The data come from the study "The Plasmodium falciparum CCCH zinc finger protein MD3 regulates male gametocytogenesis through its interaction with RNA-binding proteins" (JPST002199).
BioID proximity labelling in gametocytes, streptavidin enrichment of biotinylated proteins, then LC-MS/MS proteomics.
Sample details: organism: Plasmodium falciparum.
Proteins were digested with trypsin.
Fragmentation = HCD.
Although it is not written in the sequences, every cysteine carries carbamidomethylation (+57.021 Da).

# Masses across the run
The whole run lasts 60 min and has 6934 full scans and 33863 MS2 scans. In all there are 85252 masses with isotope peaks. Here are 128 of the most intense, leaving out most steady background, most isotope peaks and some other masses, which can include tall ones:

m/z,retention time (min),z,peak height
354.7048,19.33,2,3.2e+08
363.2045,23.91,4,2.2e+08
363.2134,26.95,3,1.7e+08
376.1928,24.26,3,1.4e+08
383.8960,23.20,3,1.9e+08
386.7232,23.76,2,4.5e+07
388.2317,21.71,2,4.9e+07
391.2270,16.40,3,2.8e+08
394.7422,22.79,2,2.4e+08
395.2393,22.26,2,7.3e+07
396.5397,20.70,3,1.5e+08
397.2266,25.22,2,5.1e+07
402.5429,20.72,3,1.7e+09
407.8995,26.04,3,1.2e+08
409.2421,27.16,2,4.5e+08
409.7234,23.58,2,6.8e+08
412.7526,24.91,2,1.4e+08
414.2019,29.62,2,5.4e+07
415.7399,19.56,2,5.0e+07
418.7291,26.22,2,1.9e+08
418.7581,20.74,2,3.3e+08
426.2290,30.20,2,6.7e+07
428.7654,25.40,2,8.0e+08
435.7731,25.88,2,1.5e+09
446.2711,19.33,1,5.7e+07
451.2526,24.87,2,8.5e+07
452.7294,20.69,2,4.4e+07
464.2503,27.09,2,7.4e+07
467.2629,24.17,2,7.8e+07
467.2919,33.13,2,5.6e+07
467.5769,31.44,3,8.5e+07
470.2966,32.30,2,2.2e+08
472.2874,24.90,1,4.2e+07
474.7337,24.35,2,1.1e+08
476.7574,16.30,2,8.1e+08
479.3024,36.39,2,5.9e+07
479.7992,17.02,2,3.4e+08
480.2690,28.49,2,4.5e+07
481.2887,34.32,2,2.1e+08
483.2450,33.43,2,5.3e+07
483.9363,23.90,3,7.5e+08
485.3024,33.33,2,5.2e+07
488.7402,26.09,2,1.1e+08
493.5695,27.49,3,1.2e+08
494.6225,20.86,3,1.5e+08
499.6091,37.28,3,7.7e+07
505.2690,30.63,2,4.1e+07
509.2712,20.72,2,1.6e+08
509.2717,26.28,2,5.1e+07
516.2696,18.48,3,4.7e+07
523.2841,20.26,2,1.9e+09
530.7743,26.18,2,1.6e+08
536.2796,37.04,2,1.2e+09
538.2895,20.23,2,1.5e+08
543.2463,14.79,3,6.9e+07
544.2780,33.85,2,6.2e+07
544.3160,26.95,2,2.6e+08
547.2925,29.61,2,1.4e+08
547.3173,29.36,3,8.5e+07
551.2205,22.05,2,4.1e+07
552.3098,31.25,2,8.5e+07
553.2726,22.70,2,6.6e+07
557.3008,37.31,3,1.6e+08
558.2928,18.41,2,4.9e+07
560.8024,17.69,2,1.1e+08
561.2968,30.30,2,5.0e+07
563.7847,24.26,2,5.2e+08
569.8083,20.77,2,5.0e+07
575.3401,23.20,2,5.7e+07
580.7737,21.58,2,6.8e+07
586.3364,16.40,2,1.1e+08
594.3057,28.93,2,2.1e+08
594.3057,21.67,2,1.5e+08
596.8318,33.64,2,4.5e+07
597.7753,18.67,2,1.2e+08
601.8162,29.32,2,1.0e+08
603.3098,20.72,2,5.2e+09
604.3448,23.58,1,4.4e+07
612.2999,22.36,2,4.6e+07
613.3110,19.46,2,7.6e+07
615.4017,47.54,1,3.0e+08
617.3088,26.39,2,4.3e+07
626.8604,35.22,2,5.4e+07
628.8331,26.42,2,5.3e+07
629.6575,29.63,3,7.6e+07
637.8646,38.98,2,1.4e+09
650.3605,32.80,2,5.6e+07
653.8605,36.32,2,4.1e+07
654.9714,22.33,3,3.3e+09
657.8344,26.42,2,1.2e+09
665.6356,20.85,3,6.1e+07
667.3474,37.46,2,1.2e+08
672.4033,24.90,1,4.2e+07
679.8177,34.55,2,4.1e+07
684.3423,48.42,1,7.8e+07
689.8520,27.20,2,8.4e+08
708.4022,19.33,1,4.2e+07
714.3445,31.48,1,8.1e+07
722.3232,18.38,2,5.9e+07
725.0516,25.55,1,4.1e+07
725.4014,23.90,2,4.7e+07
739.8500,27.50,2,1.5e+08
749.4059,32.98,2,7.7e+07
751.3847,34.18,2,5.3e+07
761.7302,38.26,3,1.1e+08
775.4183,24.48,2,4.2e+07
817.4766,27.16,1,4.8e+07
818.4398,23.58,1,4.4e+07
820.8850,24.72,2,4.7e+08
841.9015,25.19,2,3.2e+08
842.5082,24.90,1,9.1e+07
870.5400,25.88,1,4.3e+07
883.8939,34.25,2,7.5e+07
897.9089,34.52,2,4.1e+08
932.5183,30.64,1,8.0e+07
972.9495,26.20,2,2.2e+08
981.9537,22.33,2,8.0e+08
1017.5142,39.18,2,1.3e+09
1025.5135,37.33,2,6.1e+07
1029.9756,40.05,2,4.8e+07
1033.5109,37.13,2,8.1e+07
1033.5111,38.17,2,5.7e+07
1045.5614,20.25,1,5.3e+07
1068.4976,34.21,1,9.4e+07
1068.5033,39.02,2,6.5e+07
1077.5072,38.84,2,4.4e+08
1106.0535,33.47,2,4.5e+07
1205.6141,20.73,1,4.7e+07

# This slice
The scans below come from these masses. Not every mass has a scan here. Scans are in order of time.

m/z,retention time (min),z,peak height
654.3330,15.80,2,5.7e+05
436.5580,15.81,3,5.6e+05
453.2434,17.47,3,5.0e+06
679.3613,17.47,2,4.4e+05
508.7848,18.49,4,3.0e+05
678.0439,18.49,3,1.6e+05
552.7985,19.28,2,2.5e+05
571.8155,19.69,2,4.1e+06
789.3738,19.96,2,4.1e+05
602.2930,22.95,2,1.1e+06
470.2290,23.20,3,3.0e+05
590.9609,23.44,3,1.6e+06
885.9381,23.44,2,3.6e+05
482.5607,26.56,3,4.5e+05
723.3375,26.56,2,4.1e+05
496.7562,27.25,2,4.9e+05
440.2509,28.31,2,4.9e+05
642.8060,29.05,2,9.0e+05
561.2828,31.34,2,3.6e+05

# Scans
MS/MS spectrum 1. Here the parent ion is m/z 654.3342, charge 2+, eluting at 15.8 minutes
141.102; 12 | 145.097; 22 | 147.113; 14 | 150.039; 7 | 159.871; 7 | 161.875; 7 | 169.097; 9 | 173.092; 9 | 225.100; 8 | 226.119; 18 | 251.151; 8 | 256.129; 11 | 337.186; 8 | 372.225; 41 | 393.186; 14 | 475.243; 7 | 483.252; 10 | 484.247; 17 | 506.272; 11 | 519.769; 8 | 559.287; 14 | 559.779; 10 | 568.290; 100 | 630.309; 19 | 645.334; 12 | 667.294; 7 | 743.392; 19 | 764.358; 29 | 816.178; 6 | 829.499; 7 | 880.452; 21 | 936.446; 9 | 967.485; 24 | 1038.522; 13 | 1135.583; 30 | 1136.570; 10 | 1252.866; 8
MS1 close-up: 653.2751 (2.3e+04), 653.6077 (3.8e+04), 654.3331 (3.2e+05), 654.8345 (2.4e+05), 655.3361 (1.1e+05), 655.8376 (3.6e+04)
Annotation:
- int. PA-CO, 141.10
- a2, 145.10
- y1, 147.11
- int. PA, 169.10
- b2, 173.09
- int. SH, 225.10
- int. PQ, 226.12
- int. HI, 251.15
- int. PAS, 256.13
- y3, 372.23
- int. PASH, 393.19
- y8-H2O(2+), 475.24
- y4-H2O, 483.25
- y8(2+), 484.25
- int. PASHI, 506.27
- y9(2+), 519.77
- y10-H2O(2+), 559.29
- y10-NH3(2+), 559.78
- y10(2+), 568.29
- y5, 630.31
- precursor-H2O(2+), 645.33
- y6, 743.39
- y7, 880.45
- b9, 936.45
- y8, 967.49
- y9, 1038.52
- y10, 1135.58
What it could be:
1. ATPASHIEEPQK (99%)

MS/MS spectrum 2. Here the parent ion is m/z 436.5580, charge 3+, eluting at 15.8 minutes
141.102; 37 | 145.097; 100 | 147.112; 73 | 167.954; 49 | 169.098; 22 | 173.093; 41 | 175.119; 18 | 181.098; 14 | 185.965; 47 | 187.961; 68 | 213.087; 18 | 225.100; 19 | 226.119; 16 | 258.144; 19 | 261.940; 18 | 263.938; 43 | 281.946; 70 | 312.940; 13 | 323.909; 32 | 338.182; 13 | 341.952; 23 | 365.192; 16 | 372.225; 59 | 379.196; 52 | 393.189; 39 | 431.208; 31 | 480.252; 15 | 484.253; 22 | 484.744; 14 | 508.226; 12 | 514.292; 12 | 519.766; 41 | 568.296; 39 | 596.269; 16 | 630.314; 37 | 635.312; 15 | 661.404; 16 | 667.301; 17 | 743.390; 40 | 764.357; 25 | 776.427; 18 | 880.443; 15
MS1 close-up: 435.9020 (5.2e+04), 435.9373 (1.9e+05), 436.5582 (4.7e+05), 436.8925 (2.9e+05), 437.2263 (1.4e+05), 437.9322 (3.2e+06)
Same neutral mass as scan 1, in a different charge state and at about the same time. Recurring here: scan 1's y1, y3, y5, y6, y7, y8(2+), y9(2+) and y10(2+).
Annotation:
- a2, 145.10
- y1, 147.11
- b2, 173.09
- y2-NH3, 258.14
- int. SHI, 338.18
- y3, 372.23
- y10(3+), 379.20
- int. PASH, 393.19
- y8(2+), 484.25
- y9(2+), 519.77
- y10(2+), 568.30
- y5, 630.31
- int. PASHIE, 635.31
- y6, 743.39
- y7, 880.44
What it could be:
1. ATPASHIEEPQK (99%)

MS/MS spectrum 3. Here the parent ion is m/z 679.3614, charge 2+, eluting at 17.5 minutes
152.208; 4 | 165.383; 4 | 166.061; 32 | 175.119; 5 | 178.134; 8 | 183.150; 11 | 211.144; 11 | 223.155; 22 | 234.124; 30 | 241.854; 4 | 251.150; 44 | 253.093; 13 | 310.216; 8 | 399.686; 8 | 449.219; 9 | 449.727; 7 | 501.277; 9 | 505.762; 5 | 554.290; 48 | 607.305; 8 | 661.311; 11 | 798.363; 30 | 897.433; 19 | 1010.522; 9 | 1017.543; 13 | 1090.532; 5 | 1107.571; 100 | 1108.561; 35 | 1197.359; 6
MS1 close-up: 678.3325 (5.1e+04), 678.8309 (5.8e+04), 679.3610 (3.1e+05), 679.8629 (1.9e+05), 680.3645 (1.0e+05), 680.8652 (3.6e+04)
Annotation:
- y1, 175.12
- int. PI-CO, 183.15
- int. PI, 211.14
- a2, 223.16
- b2, 251.15
- y6(2+), 399.69
- y7(2+), 449.22
- y4, 501.28
- y8(2+), 505.76
- y9(2+), 554.29
- int. PIVHC, 607.31
- y5, 661.31
- y6, 798.36
- y7, 897.43
- y8, 1010.52
- y9-NH3, 1090.53
- y9, 1107.57
What it could be:
1. LHPIVHCPTQR (99%)

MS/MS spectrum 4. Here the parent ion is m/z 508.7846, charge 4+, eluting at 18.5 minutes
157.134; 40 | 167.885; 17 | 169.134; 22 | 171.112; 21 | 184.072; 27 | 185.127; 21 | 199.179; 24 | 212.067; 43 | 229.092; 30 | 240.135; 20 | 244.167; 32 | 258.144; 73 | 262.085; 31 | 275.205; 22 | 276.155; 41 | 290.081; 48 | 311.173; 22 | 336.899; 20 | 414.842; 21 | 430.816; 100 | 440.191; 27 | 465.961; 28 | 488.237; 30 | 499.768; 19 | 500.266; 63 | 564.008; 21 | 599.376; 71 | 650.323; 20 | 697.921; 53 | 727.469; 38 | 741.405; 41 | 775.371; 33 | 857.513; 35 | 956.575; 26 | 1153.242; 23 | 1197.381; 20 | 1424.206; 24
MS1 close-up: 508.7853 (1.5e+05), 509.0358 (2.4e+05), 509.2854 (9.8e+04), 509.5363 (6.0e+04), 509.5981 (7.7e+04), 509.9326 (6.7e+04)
Annotation:
- b2-NH3, 212.07
- b2, 229.09
- y2-H2O, 258.14
- y2, 276.16
- int. PVN, 311.17
- b4, 440.19
- y4, 488.24
- y15(3+), 564.01
- y12(2+), 697.92
- y7, 857.51
- y8, 956.58
What it could be:
1. NNNPPTPVNKVIKKPDEK (90%)

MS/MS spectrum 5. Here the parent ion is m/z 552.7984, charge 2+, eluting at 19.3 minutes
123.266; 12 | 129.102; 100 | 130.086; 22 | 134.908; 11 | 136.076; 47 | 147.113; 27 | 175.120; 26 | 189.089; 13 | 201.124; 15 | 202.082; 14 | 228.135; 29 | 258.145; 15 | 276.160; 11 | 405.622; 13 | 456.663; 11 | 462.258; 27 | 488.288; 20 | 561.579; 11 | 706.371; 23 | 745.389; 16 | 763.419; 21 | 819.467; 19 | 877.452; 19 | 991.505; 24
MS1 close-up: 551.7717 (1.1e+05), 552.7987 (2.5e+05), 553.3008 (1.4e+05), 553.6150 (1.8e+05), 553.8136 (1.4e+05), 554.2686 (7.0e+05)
Annotation:
- y1-H2O, 129.10
- y1-NH3, 130.09
- y1, 147.11
- b2, 228.14
- y2-H2O, 258.15
- y2, 276.16
- y4, 462.26
- y7, 763.42
- y8, 877.45
- y9, 991.51
What it could be:
1. INNSTISVEK (99%)

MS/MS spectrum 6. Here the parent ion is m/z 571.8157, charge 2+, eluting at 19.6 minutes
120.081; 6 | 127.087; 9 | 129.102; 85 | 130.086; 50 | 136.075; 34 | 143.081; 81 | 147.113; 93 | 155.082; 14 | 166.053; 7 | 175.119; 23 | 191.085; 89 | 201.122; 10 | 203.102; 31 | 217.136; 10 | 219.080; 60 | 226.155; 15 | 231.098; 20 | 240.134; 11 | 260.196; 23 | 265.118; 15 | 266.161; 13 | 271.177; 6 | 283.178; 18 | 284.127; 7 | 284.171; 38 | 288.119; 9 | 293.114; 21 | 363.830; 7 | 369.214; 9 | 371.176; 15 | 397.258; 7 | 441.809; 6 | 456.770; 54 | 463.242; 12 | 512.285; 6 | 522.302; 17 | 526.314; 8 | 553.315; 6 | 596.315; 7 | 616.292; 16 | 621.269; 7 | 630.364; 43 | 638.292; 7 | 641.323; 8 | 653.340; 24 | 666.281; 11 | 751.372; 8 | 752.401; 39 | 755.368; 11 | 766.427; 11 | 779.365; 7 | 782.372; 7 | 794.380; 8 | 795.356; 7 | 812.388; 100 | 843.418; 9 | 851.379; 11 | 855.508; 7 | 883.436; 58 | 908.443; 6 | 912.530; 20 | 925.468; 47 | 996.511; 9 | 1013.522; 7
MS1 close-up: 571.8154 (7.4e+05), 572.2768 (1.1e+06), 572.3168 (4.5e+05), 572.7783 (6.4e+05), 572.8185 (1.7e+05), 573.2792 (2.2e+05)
Annotation:
- y1-H2O, 129.10
- y1-NH3, 130.09
- y1, 147.11
- a2, 203.10
- b2, 231.10
- int. PAA, 240.13
- y2, 260.20
- int. GPK, 283.18
- b3, 288.12
- int. PAAM, 371.18
- y9(2+), 456.77
- y10-H2O(2+), 512.29
- y6, 630.36
- b8, 752.40
- y8, 855.51
- b9, 883.44
- y9, 912.53
- b10, 996.51
What it could be:
1. TEGPKPAAMIK (99%)
Probable second peptide in the scan: SMIGNDELHK [z=2] - b2 219.08, y2 284.17, y3 397.26, y5 641.32, y6 755.37, y7 812.39, y8 925.47

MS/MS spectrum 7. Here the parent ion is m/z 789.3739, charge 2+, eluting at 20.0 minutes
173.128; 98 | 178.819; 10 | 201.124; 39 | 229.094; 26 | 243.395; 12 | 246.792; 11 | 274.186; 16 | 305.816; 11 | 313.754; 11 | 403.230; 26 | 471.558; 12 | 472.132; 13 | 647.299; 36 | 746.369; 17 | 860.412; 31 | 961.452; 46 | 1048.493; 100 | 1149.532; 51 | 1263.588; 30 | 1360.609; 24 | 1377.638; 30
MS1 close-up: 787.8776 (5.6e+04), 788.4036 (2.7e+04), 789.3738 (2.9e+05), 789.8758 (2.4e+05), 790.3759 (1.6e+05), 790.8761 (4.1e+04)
Annotation:
- a2, 173.13
- b2, 201.12
- int. NN, 229.09
- y2, 274.19
- y3, 403.23
- y5, 647.30
- y6, 746.37
- y7, 860.41
- y8, 961.45
- y9, 1048.49
- y10, 1149.53
- y11, 1263.59
- y12-NH3, 1360.61
- y12, 1377.64
What it could be:
1. TVNNTSTNVEDEVR (99%)

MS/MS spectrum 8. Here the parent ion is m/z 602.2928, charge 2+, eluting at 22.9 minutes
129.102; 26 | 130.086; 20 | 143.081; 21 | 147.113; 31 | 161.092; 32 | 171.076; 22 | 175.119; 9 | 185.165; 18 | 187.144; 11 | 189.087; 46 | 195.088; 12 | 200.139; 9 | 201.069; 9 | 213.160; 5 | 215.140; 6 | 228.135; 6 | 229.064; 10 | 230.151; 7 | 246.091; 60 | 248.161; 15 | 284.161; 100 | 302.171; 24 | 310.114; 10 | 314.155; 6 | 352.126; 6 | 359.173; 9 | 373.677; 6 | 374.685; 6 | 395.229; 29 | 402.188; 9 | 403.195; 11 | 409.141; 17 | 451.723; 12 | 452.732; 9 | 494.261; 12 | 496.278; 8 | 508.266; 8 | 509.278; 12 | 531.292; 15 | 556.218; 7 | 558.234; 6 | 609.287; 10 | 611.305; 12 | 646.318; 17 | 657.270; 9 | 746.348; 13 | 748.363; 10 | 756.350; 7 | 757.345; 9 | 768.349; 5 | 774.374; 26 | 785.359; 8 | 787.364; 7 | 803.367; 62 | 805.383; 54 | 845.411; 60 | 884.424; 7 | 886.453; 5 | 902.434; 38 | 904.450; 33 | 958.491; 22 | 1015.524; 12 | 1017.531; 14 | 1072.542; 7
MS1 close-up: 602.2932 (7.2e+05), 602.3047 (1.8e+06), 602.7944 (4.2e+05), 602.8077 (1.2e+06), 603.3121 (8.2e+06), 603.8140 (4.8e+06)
Annotation:
- y1, 175.12
- b2-NH3, 229.06
- b2, 246.09
- b3, 359.17
- y4, 531.29
- y5, 646.32
- y6-H2O, 756.35
- y6-NH3, 757.35
- y6, 774.37
- y7, 845.41
- y8, 958.49
- y9, 1072.54
What it could be:
1. MNIAQDEINR (99%)

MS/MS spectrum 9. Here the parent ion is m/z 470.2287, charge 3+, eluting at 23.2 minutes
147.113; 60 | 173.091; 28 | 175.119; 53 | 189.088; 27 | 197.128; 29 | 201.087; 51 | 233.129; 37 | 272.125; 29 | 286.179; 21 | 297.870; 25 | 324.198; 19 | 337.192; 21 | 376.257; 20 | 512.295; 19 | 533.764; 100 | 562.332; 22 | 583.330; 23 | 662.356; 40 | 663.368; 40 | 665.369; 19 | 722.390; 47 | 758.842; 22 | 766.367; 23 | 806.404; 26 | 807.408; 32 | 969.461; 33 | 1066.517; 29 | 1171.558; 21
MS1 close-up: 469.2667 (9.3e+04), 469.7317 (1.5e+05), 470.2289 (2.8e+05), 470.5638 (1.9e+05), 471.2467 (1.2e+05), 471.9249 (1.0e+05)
Annotation:
- y1, 147.11
- b3, 272.13
- y5-H2O(2+), 337.19
- y3, 376.26
- y8(2+), 533.76
- y4, 562.33
- y6, 806.40
- y7, 969.46
- y8, 1066.52
What it could be:
1. AAEAPYDEWTKK (98%)

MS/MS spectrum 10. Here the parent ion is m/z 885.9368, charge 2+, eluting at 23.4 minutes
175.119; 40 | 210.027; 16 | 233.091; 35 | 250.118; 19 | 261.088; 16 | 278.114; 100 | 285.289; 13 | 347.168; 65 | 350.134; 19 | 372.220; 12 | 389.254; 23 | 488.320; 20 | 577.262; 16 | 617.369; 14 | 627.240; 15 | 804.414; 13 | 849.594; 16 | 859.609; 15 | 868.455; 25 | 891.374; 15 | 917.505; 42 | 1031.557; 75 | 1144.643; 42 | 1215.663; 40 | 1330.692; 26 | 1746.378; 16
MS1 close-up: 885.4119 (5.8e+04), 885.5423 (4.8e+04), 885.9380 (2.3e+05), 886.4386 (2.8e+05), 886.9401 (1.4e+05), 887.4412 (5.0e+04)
Annotation:
- a2, 250.12
- b2-NH3, 261.09
- b2, 278.11
- int. YDA, 350.13
- y3-NH3, 372.22
- y3, 389.25
- y4, 488.32
- y5, 617.37
- b5, 627.24
- y14(2+), 804.41
- y8, 917.51
- y9, 1031.56
- y10, 1144.64
- y11, 1215.66
- y12, 1330.69
What it could be:
1. YNYDALNSNVEVNKK (99%)

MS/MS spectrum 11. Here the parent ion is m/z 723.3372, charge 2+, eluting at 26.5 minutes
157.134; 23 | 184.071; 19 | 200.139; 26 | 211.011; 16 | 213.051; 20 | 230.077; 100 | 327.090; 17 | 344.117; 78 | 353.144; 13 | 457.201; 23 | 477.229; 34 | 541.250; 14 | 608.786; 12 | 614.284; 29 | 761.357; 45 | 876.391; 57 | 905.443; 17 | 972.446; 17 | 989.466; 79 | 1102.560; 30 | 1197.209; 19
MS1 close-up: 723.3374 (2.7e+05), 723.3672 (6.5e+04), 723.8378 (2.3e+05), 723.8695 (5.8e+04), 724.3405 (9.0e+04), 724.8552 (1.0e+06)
Annotation:
- b2-NH3, 213.05
- b2, 230.08
- b3-NH3, 327.09
- b3, 344.12
- b4, 457.20
- y4, 477.23
- y5, 614.28
- y6, 761.36
- y7, 876.39
- y8-NH3, 972.45
- y8, 989.47
- y9, 1102.56
What it could be:
1. NDNILDFHSNEK (99%)

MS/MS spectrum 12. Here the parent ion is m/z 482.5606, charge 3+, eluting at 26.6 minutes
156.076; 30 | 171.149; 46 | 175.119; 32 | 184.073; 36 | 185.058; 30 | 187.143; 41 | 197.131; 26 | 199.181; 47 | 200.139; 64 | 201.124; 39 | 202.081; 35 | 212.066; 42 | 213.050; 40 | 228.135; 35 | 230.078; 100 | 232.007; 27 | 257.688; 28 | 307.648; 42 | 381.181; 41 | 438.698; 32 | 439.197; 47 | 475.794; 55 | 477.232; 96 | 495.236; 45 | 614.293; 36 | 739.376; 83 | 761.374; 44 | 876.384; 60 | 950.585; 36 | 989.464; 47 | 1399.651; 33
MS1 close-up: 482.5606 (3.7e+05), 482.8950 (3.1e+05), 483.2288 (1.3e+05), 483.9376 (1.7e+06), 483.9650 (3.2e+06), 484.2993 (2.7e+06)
The same neutral mass as scan 11, in a different charge state and at about the same time. Recurring here: that scan's b2, y4, y5, y7 and y8.
Annotation:
- int. NI-CO, 200.14
- a2, 202.08
- b2-H2O, 212.07
- b2-NH3, 213.05
- int. NI, 228.14
- b2, 230.08
- y5(2+), 307.65
- y6(2+), 381.18
- y7(2+), 438.70
- b4-H2O, 439.20
- y4, 477.23
- y8(2+), 495.24
- y5, 614.29
- y7, 876.38
- y8, 989.46
What it could be:
1. NDNILDFHSNEK (99%)

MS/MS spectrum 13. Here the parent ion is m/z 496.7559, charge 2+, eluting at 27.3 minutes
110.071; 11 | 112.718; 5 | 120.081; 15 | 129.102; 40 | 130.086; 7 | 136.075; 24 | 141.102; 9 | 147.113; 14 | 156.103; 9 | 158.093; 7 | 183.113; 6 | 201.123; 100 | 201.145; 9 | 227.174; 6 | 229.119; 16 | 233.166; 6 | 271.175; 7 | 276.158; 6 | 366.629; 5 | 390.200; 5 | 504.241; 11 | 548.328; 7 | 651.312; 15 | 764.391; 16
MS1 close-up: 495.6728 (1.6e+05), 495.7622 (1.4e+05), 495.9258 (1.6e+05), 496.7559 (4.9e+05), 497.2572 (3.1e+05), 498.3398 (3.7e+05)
Annotation:
- Imm-F, 120.08
- y1-H2O, 129.10
- y1-NH3, 130.09
- y1, 147.11
- a2, 201.12
- int. IL, 227.17
- b2, 229.12
- y2, 276.16
- y3, 390.20
- y4, 504.24
- y5, 651.31
- y6, 764.39
What it could be:
1. DILFNNEK (99%)

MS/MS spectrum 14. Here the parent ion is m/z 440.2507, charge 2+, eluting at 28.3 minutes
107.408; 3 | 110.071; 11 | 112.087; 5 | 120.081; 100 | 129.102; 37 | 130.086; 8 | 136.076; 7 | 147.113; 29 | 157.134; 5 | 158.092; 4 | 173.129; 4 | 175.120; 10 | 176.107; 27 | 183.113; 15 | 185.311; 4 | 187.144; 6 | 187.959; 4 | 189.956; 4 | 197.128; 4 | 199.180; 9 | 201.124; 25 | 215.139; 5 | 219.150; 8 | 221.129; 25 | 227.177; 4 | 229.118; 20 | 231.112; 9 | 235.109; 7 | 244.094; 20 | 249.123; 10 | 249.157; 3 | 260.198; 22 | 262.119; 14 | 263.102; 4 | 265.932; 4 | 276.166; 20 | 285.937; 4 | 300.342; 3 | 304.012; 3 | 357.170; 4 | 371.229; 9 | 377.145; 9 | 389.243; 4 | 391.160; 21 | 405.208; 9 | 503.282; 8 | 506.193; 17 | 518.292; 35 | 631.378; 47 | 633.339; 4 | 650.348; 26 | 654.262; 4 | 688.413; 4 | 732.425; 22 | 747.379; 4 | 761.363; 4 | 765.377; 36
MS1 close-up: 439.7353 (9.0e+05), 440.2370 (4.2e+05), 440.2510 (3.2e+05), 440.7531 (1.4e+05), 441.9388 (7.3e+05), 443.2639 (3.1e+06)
Annotation:
- Imm-R-NH3, 112.09
- Imm-F, 120.08
- y1-NH3, 158.09
- y1, 175.12
- a2, 221.13
- b2-H2O, 231.11
- b2, 249.12
- y2, 276.17
- y3, 405.21
- y4, 518.29
- y5, 631.38
- y6, 732.43
What it could be:
1. FTILETR (50%)
2. FTIIETR (50%)

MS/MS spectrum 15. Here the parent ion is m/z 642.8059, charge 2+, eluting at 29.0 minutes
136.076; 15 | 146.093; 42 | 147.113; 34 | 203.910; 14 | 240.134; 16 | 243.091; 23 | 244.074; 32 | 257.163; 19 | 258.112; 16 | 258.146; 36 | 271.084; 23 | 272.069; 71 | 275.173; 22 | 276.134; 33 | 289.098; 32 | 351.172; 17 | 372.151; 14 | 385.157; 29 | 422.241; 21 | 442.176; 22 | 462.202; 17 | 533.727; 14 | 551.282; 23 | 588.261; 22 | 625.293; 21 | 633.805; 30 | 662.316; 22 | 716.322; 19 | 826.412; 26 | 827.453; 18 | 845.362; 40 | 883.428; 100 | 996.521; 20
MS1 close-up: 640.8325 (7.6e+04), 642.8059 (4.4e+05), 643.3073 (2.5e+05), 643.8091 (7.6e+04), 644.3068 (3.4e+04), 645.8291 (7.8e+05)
Annotation:
- y1, 147.11
- y2-H2O, 257.16
- y2-NH3, 258.15
- b2-H2O, 271.08
- b2-NH3, 272.07
- y2, 275.17
- int. FQ, 276.13
- b2, 289.10
- b3-NH3, 385.16
- y3, 422.24
- b4-NH3, 442.18
- int. GFQE, 462.20
- y4, 551.28
- b5-H2O, 588.26
- precursor-H2O(2+), 633.81
- y5-NH3, 662.32
- b6-H2O, 716.32
- y6, 826.41
- b7-H2O, 845.36
- y7, 883.43
- y8, 996.52
What it could be:
1. QCLGFQEFQK (99%)

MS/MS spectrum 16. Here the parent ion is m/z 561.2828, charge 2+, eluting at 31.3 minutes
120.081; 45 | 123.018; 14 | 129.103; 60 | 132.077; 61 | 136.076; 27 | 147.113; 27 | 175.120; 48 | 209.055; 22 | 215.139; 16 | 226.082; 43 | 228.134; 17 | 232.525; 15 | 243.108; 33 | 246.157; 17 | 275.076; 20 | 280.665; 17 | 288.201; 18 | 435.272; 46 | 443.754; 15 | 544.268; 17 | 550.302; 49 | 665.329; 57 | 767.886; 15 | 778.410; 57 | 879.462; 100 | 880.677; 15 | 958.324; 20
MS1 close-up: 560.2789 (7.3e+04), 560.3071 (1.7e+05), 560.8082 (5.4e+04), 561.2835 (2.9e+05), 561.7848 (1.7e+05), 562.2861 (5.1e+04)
Annotation:
- Imm-F, 120.08
- y1, 175.12
- int. TL, 215.14
- b2-NH3, 226.08
- b2, 243.11
- y2, 288.20
- y3, 435.27
- y4, 550.30
- y5, 665.33
- y6, 778.41
- y7, 879.46
What it could be:
1. NQTLDDFIR (99%)

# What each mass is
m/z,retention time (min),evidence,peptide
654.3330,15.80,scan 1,ATPASHIEEPQK
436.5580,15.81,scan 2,ATPASHIEEPQK
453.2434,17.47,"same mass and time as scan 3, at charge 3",LHPIVHCPTQR
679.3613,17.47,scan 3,LHPIVHCPTQR
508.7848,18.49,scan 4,NNNPPTPVNKVIKKPDEK
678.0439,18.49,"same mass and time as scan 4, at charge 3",NNNPPTPVNKVIKKPDEK
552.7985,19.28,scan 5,INNSTISVEK
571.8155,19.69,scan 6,TEGPKPAAMIK
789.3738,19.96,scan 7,TVNNTSTNVEDEVR
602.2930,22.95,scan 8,MNIAQDEINR
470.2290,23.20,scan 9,AAEAPYDEWTKK
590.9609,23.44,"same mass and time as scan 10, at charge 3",YNYDALNSNVEVNKK
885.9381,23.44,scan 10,YNYDALNSNVEVNKK
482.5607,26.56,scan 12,NDNILDFHSNEK
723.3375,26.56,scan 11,NDNILDFHSNEK
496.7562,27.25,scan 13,DILFNNEK
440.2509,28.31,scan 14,FTILETR (I or L uncertain)
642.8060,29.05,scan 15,QCLGFQEFQK
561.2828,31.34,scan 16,NQTLDDFIR